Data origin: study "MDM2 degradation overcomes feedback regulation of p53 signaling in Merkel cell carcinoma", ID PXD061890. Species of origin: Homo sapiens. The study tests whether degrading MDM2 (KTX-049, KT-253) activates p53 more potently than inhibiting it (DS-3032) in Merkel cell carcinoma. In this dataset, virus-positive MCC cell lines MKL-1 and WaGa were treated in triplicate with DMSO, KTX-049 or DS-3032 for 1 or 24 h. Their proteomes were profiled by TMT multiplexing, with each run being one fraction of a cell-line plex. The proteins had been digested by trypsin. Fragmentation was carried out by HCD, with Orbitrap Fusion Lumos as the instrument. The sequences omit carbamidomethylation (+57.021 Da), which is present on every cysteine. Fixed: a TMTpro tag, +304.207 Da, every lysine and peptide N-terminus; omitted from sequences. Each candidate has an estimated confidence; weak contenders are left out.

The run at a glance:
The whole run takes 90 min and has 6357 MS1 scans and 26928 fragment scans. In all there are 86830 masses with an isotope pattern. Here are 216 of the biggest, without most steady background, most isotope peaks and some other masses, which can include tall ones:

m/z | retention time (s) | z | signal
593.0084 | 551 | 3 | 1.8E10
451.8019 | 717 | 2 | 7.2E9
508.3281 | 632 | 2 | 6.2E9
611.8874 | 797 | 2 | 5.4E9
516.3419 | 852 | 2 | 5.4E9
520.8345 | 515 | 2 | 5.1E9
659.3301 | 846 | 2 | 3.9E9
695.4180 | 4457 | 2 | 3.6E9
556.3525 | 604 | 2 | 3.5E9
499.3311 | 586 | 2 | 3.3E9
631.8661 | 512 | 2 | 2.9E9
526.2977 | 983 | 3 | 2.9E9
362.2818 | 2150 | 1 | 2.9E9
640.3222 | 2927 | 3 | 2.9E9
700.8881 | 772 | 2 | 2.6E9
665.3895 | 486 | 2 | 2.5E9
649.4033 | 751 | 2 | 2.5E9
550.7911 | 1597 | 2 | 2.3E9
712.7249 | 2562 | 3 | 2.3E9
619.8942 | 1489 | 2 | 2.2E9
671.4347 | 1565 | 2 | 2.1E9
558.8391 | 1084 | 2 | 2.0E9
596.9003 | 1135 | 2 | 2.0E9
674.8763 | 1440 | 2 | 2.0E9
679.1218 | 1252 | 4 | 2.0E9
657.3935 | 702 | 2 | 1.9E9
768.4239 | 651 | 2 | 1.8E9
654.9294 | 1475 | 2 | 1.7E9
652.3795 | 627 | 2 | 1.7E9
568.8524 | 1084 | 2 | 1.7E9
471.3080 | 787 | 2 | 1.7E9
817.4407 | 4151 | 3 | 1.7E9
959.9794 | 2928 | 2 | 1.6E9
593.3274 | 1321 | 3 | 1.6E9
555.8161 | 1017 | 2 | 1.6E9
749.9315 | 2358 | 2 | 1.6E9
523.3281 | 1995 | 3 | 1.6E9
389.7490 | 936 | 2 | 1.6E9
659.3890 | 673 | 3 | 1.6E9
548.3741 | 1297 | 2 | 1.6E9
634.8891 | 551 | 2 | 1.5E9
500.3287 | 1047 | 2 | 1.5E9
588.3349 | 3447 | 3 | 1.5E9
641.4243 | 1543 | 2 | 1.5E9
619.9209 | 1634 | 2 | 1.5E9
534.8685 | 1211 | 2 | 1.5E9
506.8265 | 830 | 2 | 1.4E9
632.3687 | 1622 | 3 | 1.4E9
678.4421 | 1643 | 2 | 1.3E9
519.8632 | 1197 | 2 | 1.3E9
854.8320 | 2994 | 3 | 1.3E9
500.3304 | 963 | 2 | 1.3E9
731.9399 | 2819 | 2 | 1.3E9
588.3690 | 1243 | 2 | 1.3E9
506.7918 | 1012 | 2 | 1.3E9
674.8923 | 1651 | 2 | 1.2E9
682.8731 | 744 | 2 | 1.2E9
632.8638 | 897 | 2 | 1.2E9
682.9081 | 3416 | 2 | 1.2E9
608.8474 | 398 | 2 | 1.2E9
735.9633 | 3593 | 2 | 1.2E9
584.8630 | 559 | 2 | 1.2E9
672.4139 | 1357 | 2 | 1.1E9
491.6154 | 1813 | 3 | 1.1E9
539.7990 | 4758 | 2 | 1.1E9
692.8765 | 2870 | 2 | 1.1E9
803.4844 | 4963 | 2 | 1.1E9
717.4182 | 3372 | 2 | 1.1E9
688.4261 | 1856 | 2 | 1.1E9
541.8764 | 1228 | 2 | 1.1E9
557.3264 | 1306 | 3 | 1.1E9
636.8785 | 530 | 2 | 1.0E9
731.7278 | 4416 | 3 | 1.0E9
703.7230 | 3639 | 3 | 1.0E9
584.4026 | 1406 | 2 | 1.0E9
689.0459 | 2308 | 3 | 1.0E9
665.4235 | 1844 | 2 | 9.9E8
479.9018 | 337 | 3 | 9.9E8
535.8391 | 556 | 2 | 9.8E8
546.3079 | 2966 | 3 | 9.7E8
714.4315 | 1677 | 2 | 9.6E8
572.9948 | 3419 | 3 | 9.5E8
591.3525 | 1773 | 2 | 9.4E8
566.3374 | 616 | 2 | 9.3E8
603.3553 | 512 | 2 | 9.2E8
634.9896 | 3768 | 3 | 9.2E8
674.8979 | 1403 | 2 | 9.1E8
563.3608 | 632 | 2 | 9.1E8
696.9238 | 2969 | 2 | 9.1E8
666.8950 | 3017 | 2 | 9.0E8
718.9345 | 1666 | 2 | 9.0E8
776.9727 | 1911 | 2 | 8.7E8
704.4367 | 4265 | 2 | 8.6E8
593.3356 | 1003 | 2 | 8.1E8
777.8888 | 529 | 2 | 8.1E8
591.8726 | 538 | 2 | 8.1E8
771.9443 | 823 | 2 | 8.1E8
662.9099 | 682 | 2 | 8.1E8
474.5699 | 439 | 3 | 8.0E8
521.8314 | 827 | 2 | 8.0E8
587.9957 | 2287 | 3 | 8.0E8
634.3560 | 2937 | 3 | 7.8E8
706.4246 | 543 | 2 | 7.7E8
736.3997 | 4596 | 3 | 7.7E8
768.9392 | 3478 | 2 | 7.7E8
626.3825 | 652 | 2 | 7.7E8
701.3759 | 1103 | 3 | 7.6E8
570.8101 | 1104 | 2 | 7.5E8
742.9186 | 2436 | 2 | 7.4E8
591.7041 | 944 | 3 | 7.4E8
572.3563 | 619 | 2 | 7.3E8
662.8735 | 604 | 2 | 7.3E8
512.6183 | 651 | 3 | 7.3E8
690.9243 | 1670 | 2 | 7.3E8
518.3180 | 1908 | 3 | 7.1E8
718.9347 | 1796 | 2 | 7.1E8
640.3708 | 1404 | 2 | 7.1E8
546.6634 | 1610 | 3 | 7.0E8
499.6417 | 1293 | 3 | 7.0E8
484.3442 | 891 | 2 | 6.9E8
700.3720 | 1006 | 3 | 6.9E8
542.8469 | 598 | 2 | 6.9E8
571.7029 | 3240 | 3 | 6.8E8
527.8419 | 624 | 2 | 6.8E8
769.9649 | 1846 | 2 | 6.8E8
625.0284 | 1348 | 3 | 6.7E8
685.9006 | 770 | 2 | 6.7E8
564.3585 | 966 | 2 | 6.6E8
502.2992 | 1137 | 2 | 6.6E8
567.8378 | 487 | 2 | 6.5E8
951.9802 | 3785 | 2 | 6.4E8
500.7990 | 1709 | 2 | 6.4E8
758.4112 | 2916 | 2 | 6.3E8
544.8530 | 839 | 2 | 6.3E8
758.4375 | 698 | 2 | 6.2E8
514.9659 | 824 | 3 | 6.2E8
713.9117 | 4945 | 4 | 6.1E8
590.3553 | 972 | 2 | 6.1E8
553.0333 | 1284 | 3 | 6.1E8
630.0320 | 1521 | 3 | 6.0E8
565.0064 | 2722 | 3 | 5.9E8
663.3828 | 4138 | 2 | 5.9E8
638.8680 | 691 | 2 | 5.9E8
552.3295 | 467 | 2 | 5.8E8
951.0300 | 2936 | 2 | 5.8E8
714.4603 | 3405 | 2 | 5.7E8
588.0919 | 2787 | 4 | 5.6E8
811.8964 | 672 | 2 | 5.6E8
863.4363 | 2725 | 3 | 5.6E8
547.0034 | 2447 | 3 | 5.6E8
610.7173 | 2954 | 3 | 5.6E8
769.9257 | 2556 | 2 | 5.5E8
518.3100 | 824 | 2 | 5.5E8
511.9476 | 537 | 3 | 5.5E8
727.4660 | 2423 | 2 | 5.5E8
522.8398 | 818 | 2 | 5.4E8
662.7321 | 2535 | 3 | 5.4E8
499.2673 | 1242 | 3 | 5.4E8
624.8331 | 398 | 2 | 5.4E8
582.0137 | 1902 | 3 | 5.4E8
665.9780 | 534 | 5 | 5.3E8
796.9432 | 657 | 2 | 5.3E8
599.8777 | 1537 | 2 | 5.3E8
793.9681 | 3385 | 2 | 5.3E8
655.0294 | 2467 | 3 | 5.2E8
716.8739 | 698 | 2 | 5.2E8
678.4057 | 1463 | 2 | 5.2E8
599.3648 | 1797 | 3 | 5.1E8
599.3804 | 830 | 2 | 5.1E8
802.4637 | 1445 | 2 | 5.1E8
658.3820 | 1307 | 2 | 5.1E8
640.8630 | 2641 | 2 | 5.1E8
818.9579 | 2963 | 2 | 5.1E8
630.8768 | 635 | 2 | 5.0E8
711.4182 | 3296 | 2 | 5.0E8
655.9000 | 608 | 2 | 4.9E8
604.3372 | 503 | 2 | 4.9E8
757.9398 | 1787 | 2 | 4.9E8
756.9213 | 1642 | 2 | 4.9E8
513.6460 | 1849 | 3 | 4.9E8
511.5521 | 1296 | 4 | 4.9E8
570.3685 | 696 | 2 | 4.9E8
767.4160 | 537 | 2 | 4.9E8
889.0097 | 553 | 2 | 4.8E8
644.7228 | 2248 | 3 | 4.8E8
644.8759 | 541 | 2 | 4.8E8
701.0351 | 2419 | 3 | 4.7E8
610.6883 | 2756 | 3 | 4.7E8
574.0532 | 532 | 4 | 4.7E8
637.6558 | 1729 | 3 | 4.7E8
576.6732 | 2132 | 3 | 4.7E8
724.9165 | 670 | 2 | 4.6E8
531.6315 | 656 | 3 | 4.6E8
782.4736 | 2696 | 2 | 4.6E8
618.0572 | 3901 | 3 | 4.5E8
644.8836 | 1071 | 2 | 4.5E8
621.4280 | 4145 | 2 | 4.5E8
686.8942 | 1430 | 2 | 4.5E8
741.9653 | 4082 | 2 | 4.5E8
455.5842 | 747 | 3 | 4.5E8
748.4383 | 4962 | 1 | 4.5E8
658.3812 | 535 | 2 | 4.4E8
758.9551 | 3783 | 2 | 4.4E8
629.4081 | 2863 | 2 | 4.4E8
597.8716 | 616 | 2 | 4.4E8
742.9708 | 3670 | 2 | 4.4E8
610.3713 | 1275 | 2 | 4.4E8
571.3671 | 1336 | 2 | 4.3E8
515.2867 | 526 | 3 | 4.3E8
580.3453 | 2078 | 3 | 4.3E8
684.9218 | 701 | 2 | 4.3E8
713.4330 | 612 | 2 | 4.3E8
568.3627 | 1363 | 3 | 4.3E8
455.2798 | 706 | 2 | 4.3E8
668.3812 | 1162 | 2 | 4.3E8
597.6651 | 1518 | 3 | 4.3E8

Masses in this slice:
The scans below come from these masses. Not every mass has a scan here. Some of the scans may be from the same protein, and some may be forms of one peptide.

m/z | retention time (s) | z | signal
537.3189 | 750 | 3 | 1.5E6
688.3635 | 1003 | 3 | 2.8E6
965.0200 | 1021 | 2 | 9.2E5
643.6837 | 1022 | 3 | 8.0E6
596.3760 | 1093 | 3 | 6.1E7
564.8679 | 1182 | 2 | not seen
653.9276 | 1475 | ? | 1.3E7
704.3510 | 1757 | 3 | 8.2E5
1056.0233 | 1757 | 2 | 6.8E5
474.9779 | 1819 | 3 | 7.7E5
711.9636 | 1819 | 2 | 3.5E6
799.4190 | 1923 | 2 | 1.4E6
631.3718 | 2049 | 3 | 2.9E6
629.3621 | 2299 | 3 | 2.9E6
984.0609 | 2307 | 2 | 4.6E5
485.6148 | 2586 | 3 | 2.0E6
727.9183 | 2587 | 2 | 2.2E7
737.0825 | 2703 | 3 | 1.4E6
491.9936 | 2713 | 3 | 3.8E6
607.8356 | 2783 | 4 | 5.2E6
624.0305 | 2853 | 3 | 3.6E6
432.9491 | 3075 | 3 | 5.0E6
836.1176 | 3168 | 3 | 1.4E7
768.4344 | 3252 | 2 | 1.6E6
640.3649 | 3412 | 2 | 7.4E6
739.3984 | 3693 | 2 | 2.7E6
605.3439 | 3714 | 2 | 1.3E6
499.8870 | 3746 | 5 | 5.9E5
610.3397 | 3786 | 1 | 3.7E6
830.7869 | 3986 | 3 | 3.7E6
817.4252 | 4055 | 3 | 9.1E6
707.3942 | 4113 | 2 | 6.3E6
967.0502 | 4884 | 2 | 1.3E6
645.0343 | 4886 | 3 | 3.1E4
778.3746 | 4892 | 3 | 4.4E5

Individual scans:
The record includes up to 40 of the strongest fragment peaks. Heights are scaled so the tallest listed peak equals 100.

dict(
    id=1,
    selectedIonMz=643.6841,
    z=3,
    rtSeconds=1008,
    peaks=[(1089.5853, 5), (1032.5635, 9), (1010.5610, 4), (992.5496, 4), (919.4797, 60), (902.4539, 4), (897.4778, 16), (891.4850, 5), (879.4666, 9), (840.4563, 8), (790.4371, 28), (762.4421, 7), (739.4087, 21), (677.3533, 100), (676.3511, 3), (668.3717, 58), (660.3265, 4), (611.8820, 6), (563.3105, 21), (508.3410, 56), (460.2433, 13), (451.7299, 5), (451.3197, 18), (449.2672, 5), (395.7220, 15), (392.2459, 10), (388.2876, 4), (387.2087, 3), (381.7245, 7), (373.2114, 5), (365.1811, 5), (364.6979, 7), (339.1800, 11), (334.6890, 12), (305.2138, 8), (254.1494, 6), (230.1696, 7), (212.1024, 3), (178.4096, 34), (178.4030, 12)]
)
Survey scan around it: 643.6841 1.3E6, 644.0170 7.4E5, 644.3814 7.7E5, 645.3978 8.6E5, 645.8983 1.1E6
Proposed peptide: SGNNIELGTACGK, 99%
Protein: Large ribosomal subunit protein eL30 (RPL30, P62888)
Peak annotations:
451.32	y1
508.34	y2
668.37	y3
334.69	y3²⁺
739.41	y4
840.46	y5
897.48	y6
1010.56	y7
392.25	b1
449.27	b2
563.31	b3
677.35	b4
790.44	b5
919.48	b6
1032.56	b7
1089.59	b8
879.47	y6-H2O
992.55	y7-H2O
660.33	b4-NH3
902.45	b6-NH3
762.44	a5
891.49	a6
305.21	whole tag

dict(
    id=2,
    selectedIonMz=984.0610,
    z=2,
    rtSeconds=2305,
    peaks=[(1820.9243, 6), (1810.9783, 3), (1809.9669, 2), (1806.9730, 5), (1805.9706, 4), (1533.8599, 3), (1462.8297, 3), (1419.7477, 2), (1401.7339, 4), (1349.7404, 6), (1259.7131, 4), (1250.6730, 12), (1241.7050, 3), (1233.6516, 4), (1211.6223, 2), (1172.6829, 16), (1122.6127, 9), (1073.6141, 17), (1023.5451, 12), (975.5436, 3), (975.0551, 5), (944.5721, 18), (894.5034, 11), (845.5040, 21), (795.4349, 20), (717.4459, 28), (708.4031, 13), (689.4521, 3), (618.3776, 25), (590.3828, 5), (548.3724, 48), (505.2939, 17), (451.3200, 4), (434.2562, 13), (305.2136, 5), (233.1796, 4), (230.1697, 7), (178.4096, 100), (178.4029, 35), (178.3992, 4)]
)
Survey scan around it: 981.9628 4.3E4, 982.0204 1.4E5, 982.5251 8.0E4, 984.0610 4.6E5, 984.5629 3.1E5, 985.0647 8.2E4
Proposed peptide: EALVQVEVSCPK, 99%
Protein: Transformation/transcription domain-associated protein (TRRAP, Q9Y4A5)
Peak annotations:
451.32	y1
548.37	y2
708.40	y3
795.43	y4
894.50	y5
1023.55	y6
1122.61	y7
1250.67	y8
1349.74	y9
1462.83	y10
1533.86	y11
434.26	b1
505.29	b2
618.38	b3
717.45	b4
845.50	b5
944.57	b6
1073.61	b7
1172.68	b8
1259.71	b9
1419.75	b10
1233.65	y8-NH3
1241.71	b9-H2O
1401.73	b10-H2O
590.38	a3
689.45	a4
975.06	parent-H2O²⁺
975.54	parent-NH3²⁺
305.21	whole tag

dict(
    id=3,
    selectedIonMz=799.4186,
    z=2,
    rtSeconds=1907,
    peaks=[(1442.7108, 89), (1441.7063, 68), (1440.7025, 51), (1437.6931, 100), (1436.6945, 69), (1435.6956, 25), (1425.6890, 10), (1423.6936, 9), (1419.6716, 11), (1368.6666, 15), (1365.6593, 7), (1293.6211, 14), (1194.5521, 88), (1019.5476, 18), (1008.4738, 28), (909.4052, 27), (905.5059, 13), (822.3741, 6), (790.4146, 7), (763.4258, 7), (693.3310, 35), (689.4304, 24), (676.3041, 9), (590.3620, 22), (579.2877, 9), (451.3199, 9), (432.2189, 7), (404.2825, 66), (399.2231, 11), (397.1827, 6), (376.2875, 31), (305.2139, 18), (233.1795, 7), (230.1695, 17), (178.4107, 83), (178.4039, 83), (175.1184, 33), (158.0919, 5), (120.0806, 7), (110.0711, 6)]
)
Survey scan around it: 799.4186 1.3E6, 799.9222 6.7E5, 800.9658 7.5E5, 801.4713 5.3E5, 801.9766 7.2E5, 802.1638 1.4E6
Proposed peptide: VWVSENFQER, 99%
Protein: Transformation/transcription domain-associated protein (TRRAP, Q9Y4A5)
Peak annotations:
175.12	y1
432.22	y3
579.29	y4
693.33	y5
822.37	y6
909.41	y7
1008.47	y8
1194.55	y9
404.28	b1
590.36	b2
689.43	b3
905.51	b5
1019.55	b6
158.09	y1-NH3
676.30	y5-NH3
376.29	a1
790.41	parent-H2O²⁺
120.08	imm F
305.21	whole tag

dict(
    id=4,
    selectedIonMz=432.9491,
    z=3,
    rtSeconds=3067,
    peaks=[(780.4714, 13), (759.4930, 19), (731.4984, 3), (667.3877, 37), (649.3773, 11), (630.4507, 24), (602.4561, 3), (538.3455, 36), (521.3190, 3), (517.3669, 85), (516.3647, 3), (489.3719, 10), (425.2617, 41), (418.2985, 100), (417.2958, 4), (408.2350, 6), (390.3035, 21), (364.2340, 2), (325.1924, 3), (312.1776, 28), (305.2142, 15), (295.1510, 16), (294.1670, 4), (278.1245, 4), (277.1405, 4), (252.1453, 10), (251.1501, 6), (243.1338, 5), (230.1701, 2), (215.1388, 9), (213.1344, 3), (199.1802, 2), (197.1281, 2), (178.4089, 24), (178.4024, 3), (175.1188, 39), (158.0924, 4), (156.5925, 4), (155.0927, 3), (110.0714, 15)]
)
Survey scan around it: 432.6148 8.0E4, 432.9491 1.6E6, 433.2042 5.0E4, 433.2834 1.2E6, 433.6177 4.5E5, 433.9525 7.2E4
Proposed peptide: LVLEIIHR, 99%
Protein: Transformation/transcription domain-associated protein (TRRAP, Q9Y4A5)
Peak annotations:
175.12	y1
312.18	y2
156.59	y2²⁺
425.26	y3
213.13	y3²⁺
538.35	y4
667.39	y5
780.47	y6
418.30	b1
517.37	b2
630.45	b3
759.49	b4
158.09	y1-NH3
294.17	y2-H2O
295.15	y2-NH3
408.24	y3-NH3
521.32	y4-NH3
649.38	y5-H2O
325.19	y5-H2O²⁺
390.30	a1
489.37	a2
602.46	a3
731.50	a4
215.14	internal LE-CO
243.13	internal LE
251.15	internal IH
364.23	internal IIH
110.07	imm H
305.21	whole tag

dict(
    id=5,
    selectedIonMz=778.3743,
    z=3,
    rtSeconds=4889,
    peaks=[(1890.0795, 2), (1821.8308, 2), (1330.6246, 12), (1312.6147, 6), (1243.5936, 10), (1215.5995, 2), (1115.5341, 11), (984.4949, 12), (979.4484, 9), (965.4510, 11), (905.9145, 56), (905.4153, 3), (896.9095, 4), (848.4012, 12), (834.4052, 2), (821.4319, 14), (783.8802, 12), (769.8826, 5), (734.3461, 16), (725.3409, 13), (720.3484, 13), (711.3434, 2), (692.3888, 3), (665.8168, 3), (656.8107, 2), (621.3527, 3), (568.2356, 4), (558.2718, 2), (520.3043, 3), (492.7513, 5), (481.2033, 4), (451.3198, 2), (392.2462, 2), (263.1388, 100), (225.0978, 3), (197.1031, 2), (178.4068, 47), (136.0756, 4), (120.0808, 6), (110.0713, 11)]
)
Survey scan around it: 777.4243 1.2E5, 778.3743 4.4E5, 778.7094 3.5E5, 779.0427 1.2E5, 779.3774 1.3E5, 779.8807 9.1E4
Proposed peptide: SQTAEYMQSHVEDFLPF, 99%
Protein: Deubiquitinase OTUD6B (OTUD6B, Q8N6M0)
Peak annotations:
263.14	y2
392.25	b1
520.30	b2
621.35	b3
692.39	b4
821.43	b5
984.49	b6
1115.53	b7
1243.59	b8
1330.62	b9
734.35	b10²⁺
783.88	b11²⁺
848.40	b12²⁺
905.91	b13²⁺
979.45	b14²⁺
1312.61	b9-H2O
725.34	b10-H2O²⁺
896.91	b13-H2O²⁺
1215.60	a8
197.10	internal SH-CO
225.10	internal SH
481.20	internal HVED
110.07	imm H
120.08	imm F
136.08	imm Y

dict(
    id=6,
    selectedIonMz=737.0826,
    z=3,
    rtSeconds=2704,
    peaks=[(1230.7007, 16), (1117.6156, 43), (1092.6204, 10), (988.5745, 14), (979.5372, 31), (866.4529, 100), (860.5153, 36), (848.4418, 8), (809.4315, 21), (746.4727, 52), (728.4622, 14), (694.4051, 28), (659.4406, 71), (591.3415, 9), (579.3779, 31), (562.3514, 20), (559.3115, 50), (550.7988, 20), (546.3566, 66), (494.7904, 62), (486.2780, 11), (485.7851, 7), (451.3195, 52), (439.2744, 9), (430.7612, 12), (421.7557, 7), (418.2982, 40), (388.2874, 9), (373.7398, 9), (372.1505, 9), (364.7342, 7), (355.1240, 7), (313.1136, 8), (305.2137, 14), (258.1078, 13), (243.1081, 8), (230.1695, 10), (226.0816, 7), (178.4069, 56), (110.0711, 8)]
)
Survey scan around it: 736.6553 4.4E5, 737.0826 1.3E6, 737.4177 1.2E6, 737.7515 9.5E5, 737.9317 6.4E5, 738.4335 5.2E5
Proposed peptide: IQLSNQELLGDDQK, 99%
Protein: Centrosome-associated protein 350 (CEP350, Q5VT06)
Peak annotations:
451.32	y1
579.38	y2
694.41	y3
809.43	y4
866.45	y5
979.54	y6
1092.62	y7
418.30	b1
546.36	b2
659.44	b3
746.47	b4
860.52	b5
988.57	b6
1117.62	b7
1230.70	b8
562.35	y2-NH3
848.44	y5-H2O
728.46	b4-H2O
243.11	internal NQ
258.11	internal QE
372.15	internal NQE
305.21	whole tag

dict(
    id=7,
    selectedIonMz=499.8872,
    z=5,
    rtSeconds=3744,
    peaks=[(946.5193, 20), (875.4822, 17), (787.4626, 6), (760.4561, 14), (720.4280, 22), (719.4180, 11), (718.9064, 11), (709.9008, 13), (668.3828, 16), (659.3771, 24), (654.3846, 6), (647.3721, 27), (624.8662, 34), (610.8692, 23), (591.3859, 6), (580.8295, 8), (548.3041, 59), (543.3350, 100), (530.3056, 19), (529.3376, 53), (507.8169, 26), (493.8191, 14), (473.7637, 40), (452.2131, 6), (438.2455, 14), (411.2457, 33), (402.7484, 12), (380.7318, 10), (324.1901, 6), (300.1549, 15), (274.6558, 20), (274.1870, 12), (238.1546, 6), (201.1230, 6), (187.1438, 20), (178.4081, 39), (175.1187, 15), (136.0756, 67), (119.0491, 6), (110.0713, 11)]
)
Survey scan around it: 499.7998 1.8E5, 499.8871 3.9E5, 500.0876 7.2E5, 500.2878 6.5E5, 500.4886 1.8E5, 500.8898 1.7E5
Proposed peptide: ETLRPLAYSTLADLVHHVR, 99%
Protein: Transformation/transcription domain-associated protein (TRRAP, Q9Y4A5)
Peak annotations:
175.12	y1
274.19	y2
411.25	y3
548.30	y4
274.66	y4²⁺
647.37	y5
324.19	y5²⁺
760.46	y6
380.73	y6²⁺
875.48	y7
438.25	y7²⁺
946.52	y8
473.76	y8²⁺
530.31	y9²⁺
580.83	y10²⁺
402.75	b4²⁺
507.82	b6²⁺
543.34	b7²⁺
624.87	b8²⁺
668.38	b9²⁺
718.91	b10²⁺
787.46	b4-NH3
659.38	b9-H2O²⁺
709.90	b10-H2O²⁺
300.15	internal LAD
110.07	imm H
136.08	imm Y

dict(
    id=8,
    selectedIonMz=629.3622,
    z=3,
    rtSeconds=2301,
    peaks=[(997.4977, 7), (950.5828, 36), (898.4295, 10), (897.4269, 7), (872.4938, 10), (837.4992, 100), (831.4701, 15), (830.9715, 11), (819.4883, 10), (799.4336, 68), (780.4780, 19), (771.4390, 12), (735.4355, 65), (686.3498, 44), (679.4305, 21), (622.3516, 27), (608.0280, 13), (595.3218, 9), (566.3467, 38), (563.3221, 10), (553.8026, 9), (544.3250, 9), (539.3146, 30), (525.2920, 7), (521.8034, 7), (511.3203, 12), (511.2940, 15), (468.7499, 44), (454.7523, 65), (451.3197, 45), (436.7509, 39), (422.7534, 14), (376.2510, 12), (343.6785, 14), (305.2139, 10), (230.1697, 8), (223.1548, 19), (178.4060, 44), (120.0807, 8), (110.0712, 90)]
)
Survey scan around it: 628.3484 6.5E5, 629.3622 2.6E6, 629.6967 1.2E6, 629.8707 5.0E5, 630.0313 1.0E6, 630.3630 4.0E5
Proposed peptide: AYM(+15.99)LHIGTLDK, 99%
Protein: Proline-serine-threonine phosphatase-interacting protein 2 (PSTPIP2, Q9H939)
Peak annotations:
451.32	y1
566.35	y2
679.43	y3
780.48	y4
837.50	y5
950.58	y6
544.33	y7²⁺
376.25	b1
539.31	b2
686.35	b3
799.43	b4
468.75	b5²⁺
525.29	b6²⁺
553.80	b7²⁺
819.49	y5-H2O
622.35	b3-CH4SO
735.44	b4-CH4SO
872.49	b5-CH4SO
595.32	b8-H2O²⁺
511.32	a2
771.44	a4
608.03	parent-CH4SO³⁺
110.07	imm H
305.21	whole tag

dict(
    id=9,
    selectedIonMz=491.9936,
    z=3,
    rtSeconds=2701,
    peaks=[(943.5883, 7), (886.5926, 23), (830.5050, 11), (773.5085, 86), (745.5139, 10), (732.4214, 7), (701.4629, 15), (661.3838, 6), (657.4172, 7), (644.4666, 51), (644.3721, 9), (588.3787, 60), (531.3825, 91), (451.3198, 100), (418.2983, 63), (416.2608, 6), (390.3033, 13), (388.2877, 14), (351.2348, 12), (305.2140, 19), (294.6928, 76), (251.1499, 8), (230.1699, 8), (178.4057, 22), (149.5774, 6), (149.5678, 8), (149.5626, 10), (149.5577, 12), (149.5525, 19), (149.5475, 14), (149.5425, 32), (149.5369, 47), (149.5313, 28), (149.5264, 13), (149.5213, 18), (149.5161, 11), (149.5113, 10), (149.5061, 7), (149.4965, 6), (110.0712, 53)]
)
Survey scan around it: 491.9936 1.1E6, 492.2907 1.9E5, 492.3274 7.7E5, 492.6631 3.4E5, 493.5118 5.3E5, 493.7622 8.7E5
Proposed peptide: IIIELHK, 99%
Protein: Transformation/transcription domain-associated protein (TRRAP, Q9Y4A5)
Peak annotations:
451.32	y1
588.38	y2
294.69	y2²⁺
701.46	y3
351.23	y3²⁺
830.51	y4
943.59	y5
418.30	b1
531.38	b2
644.47	b3
773.51	b4
886.59	b5
390.30	a1
745.51	a4
251.15	internal LH
110.07	imm H
305.21	whole tag

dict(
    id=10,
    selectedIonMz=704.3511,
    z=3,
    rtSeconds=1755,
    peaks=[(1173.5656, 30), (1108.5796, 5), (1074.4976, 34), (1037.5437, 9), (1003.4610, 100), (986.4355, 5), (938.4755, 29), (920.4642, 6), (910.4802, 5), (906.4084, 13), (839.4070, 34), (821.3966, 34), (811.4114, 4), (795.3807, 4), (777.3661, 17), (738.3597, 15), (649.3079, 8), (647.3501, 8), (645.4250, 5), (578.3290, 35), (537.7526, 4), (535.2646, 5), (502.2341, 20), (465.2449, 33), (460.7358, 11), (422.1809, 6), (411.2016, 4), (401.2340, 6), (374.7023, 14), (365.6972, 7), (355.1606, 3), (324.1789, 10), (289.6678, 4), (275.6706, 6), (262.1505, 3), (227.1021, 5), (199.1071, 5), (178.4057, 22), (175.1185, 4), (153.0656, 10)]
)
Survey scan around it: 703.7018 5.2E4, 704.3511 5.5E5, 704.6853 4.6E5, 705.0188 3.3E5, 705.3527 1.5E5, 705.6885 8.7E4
Proposed peptide: CICTVVAPEQNLCSR, 99%
Protein: Noelin-3 (OLFM3, Q96PB7)
Peak annotations:
175.12	y1
262.15	y2
422.18	y3
535.26	y4
649.31	y5
777.37	y6
906.41	y7
1003.46	y8
502.23	y8²⁺
1074.50	y9
537.75	y9²⁺
1173.57	y10
465.24	b1
578.33	b2
738.36	b3
839.41	b4
938.48	b5
1037.54	b6
1108.58	b7
986.44	y8-NH3
821.40	b4-H2O
920.46	b5-H2O
811.41	a4
910.48	a5
199.11	internal PE-CO
227.10	internal PE
355.16	internal PEQ

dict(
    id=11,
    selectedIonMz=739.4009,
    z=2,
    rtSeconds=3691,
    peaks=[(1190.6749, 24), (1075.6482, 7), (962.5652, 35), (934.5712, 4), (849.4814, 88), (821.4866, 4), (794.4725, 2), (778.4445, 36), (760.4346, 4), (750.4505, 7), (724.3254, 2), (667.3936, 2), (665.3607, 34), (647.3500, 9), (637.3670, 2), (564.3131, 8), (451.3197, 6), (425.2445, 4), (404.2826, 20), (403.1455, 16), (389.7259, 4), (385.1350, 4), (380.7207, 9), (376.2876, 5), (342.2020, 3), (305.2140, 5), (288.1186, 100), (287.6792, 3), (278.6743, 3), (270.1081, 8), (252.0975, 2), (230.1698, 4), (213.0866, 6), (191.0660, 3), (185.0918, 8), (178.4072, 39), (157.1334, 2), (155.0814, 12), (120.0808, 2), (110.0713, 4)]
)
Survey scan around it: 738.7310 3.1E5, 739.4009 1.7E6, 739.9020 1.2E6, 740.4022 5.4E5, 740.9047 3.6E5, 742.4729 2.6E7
Proposed peptide: VCTLAIIDPGD, 99%
Protein: Large ribosomal subunit protein eL30 (RPL30, P62888)
Peak annotations:
191.07	y2
288.12	y3
403.15	y4
404.28	b1
564.31	b2
665.36	b3
778.44	b4
849.48	b5
962.57	b6
1075.65	b7
1190.67	b8
270.11	y3-H2O
385.14	y4-H2O
647.35	b3-H2O
760.43	b4-H2O
376.29	a1
637.37	a3
750.45	a4
821.49	a5
934.57	a6
155.08	internal PG
185.09	internal DP-CO
213.09	internal DP
342.20	internal IID
305.21	whole tag

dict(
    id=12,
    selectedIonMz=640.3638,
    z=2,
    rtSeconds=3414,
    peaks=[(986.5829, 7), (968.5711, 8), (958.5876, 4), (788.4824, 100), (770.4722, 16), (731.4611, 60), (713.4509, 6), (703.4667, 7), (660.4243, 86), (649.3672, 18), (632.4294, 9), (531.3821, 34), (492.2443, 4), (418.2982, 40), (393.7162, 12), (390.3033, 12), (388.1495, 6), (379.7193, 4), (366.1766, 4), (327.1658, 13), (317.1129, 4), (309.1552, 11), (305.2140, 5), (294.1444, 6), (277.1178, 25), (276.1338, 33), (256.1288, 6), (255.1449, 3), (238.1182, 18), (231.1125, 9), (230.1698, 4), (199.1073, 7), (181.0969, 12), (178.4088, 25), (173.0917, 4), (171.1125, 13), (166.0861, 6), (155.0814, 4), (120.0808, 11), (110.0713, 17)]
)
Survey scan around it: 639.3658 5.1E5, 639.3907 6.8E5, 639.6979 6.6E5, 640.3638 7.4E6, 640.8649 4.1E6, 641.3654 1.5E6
Proposed peptide: LLEAGPTQF, 99%
Protein: Bromodomain-containing protein 8 (BRD8, Q9H0E9)
Peak annotations:
166.09	y1
294.14	y2
492.24	y4
418.30	b1
531.38	b2
660.42	b3
731.46	b4
788.48	b5
986.58	b7
276.13	y2-H2O
277.12	y2-NH3
713.45	b4-H2O
770.47	b5-H2O
968.57	b7-H2O
390.30	a1
632.43	a3
703.47	a4
958.59	a7
155.08	internal GP
171.11	internal PT-CO
181.10	internal PT-H2O
199.11	internal PT
238.12	internal GPT-H2O
256.13	internal GPT
309.16	internal PTQ-H2O
327.17	internal PTQ
120.08	imm F
305.21	whole tag

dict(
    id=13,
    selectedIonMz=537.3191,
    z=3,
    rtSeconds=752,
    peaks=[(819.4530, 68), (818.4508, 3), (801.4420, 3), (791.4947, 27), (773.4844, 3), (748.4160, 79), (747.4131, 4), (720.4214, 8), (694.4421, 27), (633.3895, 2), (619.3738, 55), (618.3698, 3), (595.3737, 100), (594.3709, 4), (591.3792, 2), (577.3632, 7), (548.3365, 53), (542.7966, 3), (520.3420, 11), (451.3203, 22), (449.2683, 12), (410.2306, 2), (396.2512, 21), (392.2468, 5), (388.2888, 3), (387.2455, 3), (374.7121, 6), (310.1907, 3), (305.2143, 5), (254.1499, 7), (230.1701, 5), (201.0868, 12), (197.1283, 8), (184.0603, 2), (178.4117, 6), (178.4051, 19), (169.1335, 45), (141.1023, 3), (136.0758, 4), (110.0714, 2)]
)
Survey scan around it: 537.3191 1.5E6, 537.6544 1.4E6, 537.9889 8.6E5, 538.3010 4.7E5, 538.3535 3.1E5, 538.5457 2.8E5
Proposed peptide: SGVAEAPVGSK, 99%
Protein: Bromodomain-containing protein 8 (BRD8, Q9H0E9)
Peak annotations:
451.32	y1
595.37	y3
694.44	y4
791.49	y5
396.25	y5²⁺
392.25	b1
449.27	b2
548.34	b3
619.37	b4
748.42	b5
819.45	b6
577.36	y3-H2O
773.48	y5-H2O
387.25	y5-H2O²⁺
801.44	b6-H2O
520.34	a3
591.38	a4
720.42	a5
169.13	internal PV-CO
197.13	internal PV
201.09	internal AE
254.15	internal PVG
305.21	whole tag

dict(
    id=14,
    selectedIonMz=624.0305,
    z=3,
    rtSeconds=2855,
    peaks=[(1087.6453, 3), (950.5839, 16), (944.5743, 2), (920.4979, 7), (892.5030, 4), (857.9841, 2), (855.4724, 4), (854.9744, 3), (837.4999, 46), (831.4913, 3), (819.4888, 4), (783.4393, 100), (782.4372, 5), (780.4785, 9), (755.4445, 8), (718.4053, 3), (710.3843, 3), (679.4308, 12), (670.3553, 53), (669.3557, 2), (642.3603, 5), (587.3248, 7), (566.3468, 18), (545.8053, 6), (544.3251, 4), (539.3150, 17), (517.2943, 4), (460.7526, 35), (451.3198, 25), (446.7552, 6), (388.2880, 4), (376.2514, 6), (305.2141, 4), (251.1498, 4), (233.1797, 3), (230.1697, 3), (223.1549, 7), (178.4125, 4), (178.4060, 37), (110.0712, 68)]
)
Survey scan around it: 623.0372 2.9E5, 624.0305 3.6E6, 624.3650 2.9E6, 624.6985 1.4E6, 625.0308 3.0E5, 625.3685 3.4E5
Compared with scan 8, the neutral mass is about 16.00 Da lighter. Recurring here: that scan's b2, y1, y2, y3, y4, y5, y6 and y7²⁺. Moved by the same mass, divided by the ion's charge: that scan's b3 to 670.36, b4 to 783.44, b5²⁺ to 460.75, b6²⁺ to 517.29, b7²⁺ to 545.81.
Proposed peptide: AYMLHIGTLDK, 99%
Protein: Proline-serine-threonine phosphatase-interacting protein 2 (PSTPIP2, Q9H939)
Peak annotations:
451.32	y1
566.35	y2
679.43	y3
780.48	y4
837.50	y5
950.58	y6
1087.65	y7
544.33	y7²⁺
376.25	b1
539.32	b2
670.36	b3
783.44	b4
920.50	b5
460.75	b5²⁺
517.29	b6²⁺
545.81	b7²⁺
710.38	b10²⁺
819.49	y5-H2O
587.32	b8-H2O²⁺
642.36	a3
755.44	a4
892.50	a5
223.15	internal LH-CO
251.15	internal LH
110.07	imm H
305.21	whole tag

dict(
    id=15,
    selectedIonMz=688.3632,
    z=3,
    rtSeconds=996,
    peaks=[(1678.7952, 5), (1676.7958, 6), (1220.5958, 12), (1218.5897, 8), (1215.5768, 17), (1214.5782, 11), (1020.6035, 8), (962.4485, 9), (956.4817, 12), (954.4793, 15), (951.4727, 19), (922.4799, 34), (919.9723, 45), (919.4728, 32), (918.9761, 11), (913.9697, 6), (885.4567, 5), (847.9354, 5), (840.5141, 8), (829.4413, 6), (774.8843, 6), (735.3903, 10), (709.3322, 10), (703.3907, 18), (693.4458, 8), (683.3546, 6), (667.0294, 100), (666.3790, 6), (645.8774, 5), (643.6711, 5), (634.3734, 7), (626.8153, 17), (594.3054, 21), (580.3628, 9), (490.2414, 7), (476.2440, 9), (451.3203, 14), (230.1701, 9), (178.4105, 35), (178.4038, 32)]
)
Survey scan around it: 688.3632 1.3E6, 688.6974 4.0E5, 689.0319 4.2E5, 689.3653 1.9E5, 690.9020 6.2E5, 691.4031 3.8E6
Proposed peptide: SSDDRNPM(+15.99)FLEK, 99%
Protein: G protein-regulated inducer of neurite outgrowth 1 (GPRIN1, Q7Z2K8)
Peak annotations:
451.32	y1
580.36	y2
693.45	y3
840.51	y4
735.39	y9²⁺
594.31	b3
709.33	b4
490.24	b6²⁺
1020.60	y6-CH4SO
703.39	y9-CH4SO²⁺
962.45	b6-NH3
667.03	parent-CH4SO³⁺

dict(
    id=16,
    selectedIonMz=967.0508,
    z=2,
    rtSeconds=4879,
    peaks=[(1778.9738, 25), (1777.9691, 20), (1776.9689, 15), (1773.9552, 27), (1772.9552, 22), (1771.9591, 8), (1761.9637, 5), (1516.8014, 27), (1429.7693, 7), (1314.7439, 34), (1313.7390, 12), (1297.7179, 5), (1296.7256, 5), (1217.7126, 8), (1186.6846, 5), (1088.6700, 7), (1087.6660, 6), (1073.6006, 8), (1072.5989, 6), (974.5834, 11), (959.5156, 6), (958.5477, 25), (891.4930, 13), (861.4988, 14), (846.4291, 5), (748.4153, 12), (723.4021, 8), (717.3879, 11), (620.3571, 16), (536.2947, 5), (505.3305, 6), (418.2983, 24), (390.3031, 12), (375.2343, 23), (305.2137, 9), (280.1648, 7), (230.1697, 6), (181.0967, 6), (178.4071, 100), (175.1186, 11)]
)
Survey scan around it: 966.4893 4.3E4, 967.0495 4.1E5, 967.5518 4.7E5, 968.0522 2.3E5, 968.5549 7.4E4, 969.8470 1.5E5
Proposed peptide: ISDQLLLEINDVTR, 99%
Protein: Stomatin-like protein 1 (STOML1, Q9UBI4)
Peak annotations:
175.12	y1
375.23	y3
717.39	y6
846.43	y7
959.52	y8
1072.60	y9
1313.74	y11
418.30	b1
505.33	b2
620.36	b3
748.42	b4
861.50	b5
974.58	b6
1087.67	b7
1296.73	y11-NH3
390.30	a1
305.21	whole tag
1073.60	y9 M+1
1088.67	b7 M+1
1297.72	y11-NH3 M+1

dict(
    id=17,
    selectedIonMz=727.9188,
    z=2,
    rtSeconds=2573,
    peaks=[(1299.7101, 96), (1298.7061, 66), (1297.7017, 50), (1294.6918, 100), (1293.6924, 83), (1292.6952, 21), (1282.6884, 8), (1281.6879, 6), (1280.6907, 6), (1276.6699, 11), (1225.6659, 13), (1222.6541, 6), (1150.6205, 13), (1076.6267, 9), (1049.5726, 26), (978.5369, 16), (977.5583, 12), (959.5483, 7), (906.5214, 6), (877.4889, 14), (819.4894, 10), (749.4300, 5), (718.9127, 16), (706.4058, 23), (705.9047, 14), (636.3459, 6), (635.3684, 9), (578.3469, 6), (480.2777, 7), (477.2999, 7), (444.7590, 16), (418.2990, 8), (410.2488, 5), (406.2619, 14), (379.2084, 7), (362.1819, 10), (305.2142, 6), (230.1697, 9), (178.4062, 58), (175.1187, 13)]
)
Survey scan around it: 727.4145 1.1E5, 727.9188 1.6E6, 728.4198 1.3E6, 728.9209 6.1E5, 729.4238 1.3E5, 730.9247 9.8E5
Proposed peptide: TATGAISAVFGR, 99%
Protein: Transformation/transcription domain-associated protein (TRRAP, Q9Y4A5)
Peak annotations:
175.12	y1
379.21	y3
636.35	y6
749.43	y7
877.49	y9
978.54	y10
1049.57	y11
406.26	b1
477.30	b2
578.35	b3
635.37	b4
706.41	b5
819.49	b6
906.52	b7
977.56	b8
1076.63	b9
362.18	y3-NH3
959.55	b8-H2O
718.91	parent-H2O²⁺
305.21	whole tag

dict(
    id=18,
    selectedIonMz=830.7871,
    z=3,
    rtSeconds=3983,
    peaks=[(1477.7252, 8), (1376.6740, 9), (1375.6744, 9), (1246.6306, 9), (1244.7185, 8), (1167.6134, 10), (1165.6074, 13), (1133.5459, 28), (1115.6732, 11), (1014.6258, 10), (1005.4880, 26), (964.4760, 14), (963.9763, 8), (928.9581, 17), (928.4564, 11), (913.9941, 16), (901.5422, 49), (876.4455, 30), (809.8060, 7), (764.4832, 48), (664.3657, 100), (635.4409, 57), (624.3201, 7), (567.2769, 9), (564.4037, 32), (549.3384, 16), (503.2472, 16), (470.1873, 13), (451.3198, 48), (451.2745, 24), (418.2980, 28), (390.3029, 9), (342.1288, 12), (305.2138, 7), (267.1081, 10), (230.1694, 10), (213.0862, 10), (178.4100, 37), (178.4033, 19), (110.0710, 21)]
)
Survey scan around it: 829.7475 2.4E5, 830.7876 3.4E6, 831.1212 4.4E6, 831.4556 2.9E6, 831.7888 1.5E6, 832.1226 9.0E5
Proposed peptide: IMDPDEQLETLHEALK, 99%
Protein: N-chimaerin (CHN1, P15882)
Peak annotations:
451.32	y1
564.40	y2
635.44	y3
764.48	y4
901.54	y5
451.27	y5²⁺
1014.63	y6
1115.67	y7
1244.72	y8
913.99	y13²⁺
418.30	b1
549.34	b2
664.37	b3
876.45	b5
1005.49	b6
1133.55	b7
1246.63	b8
1375.67	b9
928.46	b13²⁺
963.98	b14²⁺
390.30	a1
213.09	internal DP
267.11	internal HE
342.13	internal PDE
470.19	internal PDEQ
110.07	imm H
305.21	whole tag
928.96	b13²⁺ M+1
964.48	b14²⁺ M+1
1376.67	b9 M+1

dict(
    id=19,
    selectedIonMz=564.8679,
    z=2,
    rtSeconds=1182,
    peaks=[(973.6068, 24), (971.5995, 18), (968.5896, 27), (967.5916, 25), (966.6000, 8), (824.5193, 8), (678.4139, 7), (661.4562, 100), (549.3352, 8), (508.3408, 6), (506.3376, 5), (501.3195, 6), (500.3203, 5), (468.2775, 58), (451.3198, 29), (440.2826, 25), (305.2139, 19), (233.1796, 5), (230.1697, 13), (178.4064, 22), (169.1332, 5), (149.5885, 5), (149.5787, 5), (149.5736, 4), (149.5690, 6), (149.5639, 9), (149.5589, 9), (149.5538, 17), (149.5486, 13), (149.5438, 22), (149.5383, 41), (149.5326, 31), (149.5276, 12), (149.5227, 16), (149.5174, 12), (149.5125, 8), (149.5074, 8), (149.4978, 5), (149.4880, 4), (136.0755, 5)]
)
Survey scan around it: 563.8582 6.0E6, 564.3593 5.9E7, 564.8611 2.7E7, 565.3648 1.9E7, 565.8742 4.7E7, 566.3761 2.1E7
Proposed peptide: no confident match

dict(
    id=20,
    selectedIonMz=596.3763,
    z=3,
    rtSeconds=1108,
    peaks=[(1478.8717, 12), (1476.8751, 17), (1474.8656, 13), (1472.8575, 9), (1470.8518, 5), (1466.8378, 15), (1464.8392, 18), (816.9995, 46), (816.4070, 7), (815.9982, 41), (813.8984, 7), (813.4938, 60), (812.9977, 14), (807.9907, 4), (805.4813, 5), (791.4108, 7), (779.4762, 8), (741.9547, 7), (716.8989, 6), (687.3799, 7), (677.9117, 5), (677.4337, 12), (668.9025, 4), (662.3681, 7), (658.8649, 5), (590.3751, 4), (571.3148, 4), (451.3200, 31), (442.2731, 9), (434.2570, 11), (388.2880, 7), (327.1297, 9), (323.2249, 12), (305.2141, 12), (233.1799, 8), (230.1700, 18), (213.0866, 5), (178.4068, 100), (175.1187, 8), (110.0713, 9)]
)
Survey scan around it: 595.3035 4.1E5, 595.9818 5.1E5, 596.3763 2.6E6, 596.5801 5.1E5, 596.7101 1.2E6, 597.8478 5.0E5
Proposed peptide: ELDELKK, 40%; or EVEELKK, 15%; or EVEEKIK, 10%
Peak annotations (best match):
451.32	y1
677.43	y6²⁺
434.26	b1
662.37	b3
791.41	b4
668.90	b6²⁺
590.38	parent-H2O³⁺
305.21	whole tag

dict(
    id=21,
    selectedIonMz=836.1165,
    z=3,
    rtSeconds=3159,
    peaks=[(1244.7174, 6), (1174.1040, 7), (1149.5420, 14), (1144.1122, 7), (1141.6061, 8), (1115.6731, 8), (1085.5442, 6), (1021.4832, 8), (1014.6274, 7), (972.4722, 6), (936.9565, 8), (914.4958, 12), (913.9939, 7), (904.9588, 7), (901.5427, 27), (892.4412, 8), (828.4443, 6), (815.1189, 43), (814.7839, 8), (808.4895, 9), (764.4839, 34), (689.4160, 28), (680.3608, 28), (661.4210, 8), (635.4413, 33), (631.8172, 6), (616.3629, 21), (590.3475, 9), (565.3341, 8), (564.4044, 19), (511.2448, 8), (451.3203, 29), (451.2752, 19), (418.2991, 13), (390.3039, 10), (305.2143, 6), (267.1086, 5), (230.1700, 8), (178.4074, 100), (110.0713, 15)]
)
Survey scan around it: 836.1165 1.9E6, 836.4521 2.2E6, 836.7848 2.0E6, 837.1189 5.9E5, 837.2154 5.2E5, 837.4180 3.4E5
Compared with scan 18, the neutral mass is about 15.99 Da heavier. Recurring here: scan 18's y3, y4, y5, y5²⁺, y6, y7, y8 and y13²⁺. Shifted by that mass: that scan's b2 to 565.33, b3 to 680.36, b5 to 892.44, b6 to 1021.48, b7 to 1149.54.
Proposed peptide: IM(+15.99)DPDEQLETLHEALK, 99%
Protein: N-chimaerin (CHN1, P15882)
Peak annotations:
451.32	y1
564.40	y2
635.44	y3
764.48	y4
901.54	y5
451.28	y5²⁺
1014.63	y6
1115.67	y7
1244.72	y8
913.99	y13²⁺
418.30	b1
565.33	b2
680.36	b3
892.44	b5
1021.48	b6
1149.54	b7
616.36	b3-CH4SO
828.44	b5-CH4SO
1085.54	b7-CH4SO
390.30	a1
814.78	parent-CH4SO³⁺
267.11	internal HE
110.07	imm H
305.21	whole tag
914.50	y13²⁺ M+1

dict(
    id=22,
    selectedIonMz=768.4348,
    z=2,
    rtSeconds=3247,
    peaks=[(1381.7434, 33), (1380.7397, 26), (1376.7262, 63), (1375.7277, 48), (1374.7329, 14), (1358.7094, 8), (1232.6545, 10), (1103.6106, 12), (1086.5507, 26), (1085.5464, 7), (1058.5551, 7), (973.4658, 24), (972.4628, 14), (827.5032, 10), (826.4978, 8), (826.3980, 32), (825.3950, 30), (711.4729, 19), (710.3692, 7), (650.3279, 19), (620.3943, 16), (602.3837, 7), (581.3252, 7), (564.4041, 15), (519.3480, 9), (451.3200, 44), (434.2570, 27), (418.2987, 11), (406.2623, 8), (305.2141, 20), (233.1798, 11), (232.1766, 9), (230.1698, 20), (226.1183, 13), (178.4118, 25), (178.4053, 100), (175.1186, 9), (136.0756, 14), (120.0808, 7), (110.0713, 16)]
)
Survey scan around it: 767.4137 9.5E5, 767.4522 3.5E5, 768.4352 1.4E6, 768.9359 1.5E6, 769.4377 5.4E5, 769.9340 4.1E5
Proposed peptide: EFEDFLK, 99%
Protein: Proline-serine-threonine phosphatase-interacting protein 2 (PSTPIP2, Q9H939)
Peak annotations:
451.32	y1
564.40	y2
711.47	y3
826.50	y4
434.26	b1
581.33	b2
710.37	b3
825.40	b4
972.46	b5
1085.55	b6
406.26	a1
120.08	imm F
305.21	whole tag
826.40	b4 M+1

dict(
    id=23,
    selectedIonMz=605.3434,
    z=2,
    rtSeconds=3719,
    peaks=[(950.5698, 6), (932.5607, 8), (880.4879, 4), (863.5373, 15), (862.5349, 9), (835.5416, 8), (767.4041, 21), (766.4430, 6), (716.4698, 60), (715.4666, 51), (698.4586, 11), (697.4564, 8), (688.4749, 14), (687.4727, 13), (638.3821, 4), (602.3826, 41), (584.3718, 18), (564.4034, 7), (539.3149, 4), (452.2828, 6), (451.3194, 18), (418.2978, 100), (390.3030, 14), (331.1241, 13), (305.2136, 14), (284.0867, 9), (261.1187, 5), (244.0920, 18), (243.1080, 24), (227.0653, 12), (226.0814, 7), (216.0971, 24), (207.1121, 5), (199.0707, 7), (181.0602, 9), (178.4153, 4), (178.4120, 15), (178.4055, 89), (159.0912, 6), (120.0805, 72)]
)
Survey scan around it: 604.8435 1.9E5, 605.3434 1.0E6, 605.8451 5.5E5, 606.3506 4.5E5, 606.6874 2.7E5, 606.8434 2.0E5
Proposed peptide: LPSLFSQN, 99%
Protein: A-kinase anchor protein 8-like (AKAP8L, Q9ULX6)
Peak annotations:
261.12	y2
418.30	b1
602.38	b3
715.47	b4
862.53	b5
243.11	y2-H2O
244.09	y2-NH3
331.12	y3-NH3
584.37	b3-H2O
697.46	b4-H2O
390.30	a1
687.47	a4
216.10	internal SQ
120.08	imm F
305.21	whole tag

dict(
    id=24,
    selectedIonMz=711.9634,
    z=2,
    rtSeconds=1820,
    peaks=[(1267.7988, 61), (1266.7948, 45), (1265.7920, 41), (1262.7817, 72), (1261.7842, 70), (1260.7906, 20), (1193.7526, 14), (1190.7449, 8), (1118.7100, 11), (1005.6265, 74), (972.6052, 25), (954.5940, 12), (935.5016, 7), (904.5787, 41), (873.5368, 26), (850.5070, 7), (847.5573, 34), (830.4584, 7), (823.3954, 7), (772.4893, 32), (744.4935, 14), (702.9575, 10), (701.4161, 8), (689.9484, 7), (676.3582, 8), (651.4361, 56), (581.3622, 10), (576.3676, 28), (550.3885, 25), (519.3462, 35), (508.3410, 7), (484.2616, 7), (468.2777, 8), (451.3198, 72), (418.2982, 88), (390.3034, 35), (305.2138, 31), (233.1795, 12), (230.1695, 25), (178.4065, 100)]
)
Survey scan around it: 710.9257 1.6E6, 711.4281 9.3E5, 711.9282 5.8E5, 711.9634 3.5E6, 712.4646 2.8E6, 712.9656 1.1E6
Proposed peptide: ITGPVTVK, 99%
Protein: Noelin-3 (OLFM3, Q96PB7)
Peak annotations:
451.32	y1
550.39	y2
651.44	y3
847.56	y5
904.58	y6
1005.63	y7
418.30	b1
519.35	b2
576.37	b3
772.49	b5
873.54	b6
972.61	b7
954.59	b7-H2O
390.30	a1
744.49	a5
702.96	parent-H2O²⁺
305.21	whole tag

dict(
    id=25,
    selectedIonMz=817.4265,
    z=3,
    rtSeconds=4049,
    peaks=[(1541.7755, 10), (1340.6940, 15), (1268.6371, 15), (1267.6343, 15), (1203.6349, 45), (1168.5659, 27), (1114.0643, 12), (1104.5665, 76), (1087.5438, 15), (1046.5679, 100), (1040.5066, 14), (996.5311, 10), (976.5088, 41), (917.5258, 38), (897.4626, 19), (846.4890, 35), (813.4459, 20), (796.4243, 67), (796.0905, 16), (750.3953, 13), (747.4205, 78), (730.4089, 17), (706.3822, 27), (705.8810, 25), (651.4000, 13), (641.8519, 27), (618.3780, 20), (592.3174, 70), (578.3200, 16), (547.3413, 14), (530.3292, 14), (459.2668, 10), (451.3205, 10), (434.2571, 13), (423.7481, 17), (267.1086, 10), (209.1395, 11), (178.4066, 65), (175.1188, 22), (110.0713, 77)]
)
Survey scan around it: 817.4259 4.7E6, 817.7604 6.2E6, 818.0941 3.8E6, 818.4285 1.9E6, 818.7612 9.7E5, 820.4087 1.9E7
Proposed peptide: ELAEVAEHVQYM(+15.99)AELIER, 99%
Protein: Geminin (GMNN, O75496)
Peak annotations:
175.12	y1
530.33	y4
730.41	y6
1040.51	y8
1168.57	y9
1267.63	y10
434.26	b1
547.34	b2
618.38	b3
747.42	b4
846.49	b5
917.53	b6
1046.57	b7
592.32	b8²⁺
641.85	b9²⁺
705.88	b10²⁺
813.45	y7-CH4SO
976.51	y8-CH4SO
1104.57	y9-CH4SO
1203.63	y10-CH4SO
1340.69	y11-CH4SO
796.09	parent-CH4SO³⁺
267.11	internal EH
110.07	imm H
706.38	b10²⁺ M+1
1268.64	y10 M+1

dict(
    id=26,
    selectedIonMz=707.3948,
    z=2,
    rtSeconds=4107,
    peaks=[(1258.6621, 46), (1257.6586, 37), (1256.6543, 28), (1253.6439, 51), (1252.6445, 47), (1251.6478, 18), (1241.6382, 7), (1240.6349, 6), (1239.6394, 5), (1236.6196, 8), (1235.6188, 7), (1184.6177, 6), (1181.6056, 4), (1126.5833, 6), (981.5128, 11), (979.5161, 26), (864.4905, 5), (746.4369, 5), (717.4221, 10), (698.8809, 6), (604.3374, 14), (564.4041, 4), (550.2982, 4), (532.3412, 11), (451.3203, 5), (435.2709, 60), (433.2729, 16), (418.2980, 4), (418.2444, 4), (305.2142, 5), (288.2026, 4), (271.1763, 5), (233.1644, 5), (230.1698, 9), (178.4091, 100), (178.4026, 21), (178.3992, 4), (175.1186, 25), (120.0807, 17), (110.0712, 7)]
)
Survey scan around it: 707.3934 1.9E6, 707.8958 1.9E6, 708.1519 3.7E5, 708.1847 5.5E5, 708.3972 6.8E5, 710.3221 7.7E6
Proposed peptide: QGNLFDFLR, 99%
Protein: 5'-nucleotidase domain-containing protein 2 (NT5DC2, Q9H857)
Peak annotations:
175.12	y1
288.20	y2
435.27	y3
550.30	y4
981.51	y8
433.27	b1
604.34	b3
717.42	b4
864.49	b5
979.52	b6
1126.58	b7
271.18	y2-NH3
418.24	y3-NH3
698.88	parent-NH3²⁺
120.08	imm F
305.21	whole tag

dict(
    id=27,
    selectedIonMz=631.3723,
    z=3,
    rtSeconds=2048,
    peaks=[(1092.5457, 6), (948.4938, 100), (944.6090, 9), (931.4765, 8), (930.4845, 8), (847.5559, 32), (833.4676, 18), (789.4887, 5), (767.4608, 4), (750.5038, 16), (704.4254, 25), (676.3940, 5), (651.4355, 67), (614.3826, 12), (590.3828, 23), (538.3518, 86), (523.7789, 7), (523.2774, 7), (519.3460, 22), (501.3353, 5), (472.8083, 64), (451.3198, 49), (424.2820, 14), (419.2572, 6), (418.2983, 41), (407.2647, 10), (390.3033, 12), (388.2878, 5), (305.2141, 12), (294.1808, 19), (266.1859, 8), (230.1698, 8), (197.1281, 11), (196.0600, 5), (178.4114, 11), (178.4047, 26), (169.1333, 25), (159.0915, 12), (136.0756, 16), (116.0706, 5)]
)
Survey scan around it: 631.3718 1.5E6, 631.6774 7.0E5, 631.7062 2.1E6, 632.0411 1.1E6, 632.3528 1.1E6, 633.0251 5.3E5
Proposed peptide: ITANEDPPVISK, 99%
Protein: Centrosome-associated protein 350 (CEP350, Q5VT06)
Peak annotations:
451.32	y1
538.35	y2
651.44	y3
750.50	y4
847.56	y5
424.28	y5²⁺
944.61	y6
472.81	y6²⁺
418.30	b1
519.35	b2
590.38	b3
704.43	b4
833.47	b5
948.49	b6
501.34	b2-H2O
930.48	b6-H2O
931.48	b6-NH3
390.30	a1
169.13	internal PV-CO
197.13	internal PV
294.18	internal PPV
407.26	internal PPVI
305.21	whole tag

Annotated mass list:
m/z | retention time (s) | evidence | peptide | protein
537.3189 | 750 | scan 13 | SGVAEAPVGSK | BRD8
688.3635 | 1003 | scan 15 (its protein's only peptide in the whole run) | SSDDRNPM(+15.99)FLEK | GPRIN1 (rests on one peptide)
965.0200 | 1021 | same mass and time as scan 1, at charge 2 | SGNNIELGTACGK | RPL30
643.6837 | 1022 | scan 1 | SGNNIELGTACGK | RPL30
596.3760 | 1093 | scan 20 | ELDELKK (only a guess) | -
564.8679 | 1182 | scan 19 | unlabelled | -
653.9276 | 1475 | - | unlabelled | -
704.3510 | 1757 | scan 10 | CICTVVAPEQNLCSR | OLFM3
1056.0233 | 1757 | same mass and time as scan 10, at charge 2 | CICTVVAPEQNLCSR | OLFM3
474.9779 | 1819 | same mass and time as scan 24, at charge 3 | ITGPVTVK | OLFM3
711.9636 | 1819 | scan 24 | ITGPVTVK | OLFM3
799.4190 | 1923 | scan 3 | VWVSENFQER | TRRAP
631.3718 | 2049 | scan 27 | ITANEDPPVISK | CEP350
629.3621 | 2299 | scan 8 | AYM(+15.99)LHIGTLDK | PSTPIP2
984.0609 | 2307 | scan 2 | EALVQVEVSCPK | TRRAP
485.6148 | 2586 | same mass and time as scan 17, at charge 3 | TATGAISAVFGR | TRRAP
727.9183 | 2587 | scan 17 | TATGAISAVFGR | TRRAP
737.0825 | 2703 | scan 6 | IQLSNQELLGDDQK | CEP350
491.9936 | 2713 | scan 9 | IIIELHK | TRRAP
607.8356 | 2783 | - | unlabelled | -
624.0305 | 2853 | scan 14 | AYMLHIGTLDK | PSTPIP2
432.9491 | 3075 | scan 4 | LVLEIIHR | TRRAP
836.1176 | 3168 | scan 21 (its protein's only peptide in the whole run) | IM(+15.99)DPDEQLETLHEALK | CHN1 (rests on one peptide)
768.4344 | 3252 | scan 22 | EFEDFLK | PSTPIP2
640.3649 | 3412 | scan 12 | LLEAGPTQF | BRD8
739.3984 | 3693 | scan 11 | VCTLAIIDPGD | RPL30
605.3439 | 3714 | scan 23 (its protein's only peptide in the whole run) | LPSLFSQN | AKAP8L (rests on one peptide)
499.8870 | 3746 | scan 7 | ETLRPLAYSTLADLVHHVR | TRRAP
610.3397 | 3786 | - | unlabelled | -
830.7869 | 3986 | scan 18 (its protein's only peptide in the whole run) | IMDPDEQLETLHEALK | CHN1 (rests on one peptide)
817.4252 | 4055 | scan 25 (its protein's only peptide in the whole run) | ELAEVAEHVQYM(+15.99)AELIER | GMNN (rests on one peptide)
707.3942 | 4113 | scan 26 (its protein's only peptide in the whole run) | QGNLFDFLR | NT5DC2 (rests on one peptide)
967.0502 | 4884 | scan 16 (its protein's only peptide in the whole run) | ISDQLLLEINDVTR | STOML1 (rests on one peptide)
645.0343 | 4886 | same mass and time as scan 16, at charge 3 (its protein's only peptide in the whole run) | ISDQLLLEINDVTR | STOML1 (rests on one peptide)
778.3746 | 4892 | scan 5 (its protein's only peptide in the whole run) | SQTAEYMQSHVEDFLPF | OTUD6B (rests on one peptide)

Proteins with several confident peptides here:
- Scans 1 and 11: 2 peptides of Large ribosomal subunit protein eL30 (RPL30, P62888). These scans cover residues 75-87 and 91-101 of its 115 residues.
- Scans 2, 3, 4, 7, 9 and 17: 6 peptides of Transformation/transcription domain-associated protein (TRRAP, Q9Y4A5). These scans cover residues 92-99, 135-141, 369-387, 1670-1679, 2063-2074 and 2867-2878 of its 3859 residues.
- Scans 6 and 27: 2 peptides of Centrosome-associated protein 350 (CEP350, Q5VT06). These scans cover residues 576-587 and 2781-2794 of its 3117 residues.
- Scans 8, 14 and 22: 2 peptides of Proline-serine-threonine phosphatase-interacting protein 2 (PSTPIP2, Q9H939). These scans cover residues 37-43 and 190-200 of its 334 residues.
- Scans 10 and 24: 2 peptides of Noelin-3 (OLFM3, Q96PB7). These scans cover residues 65-79 and 225-232 of its 478 residues.
- Scans 12 and 13: 2 peptides of Bromodomain-containing protein 8 (BRD8, Q9H0E9). These scans cover residues 270-278 and 374-384 of its 1235 residues.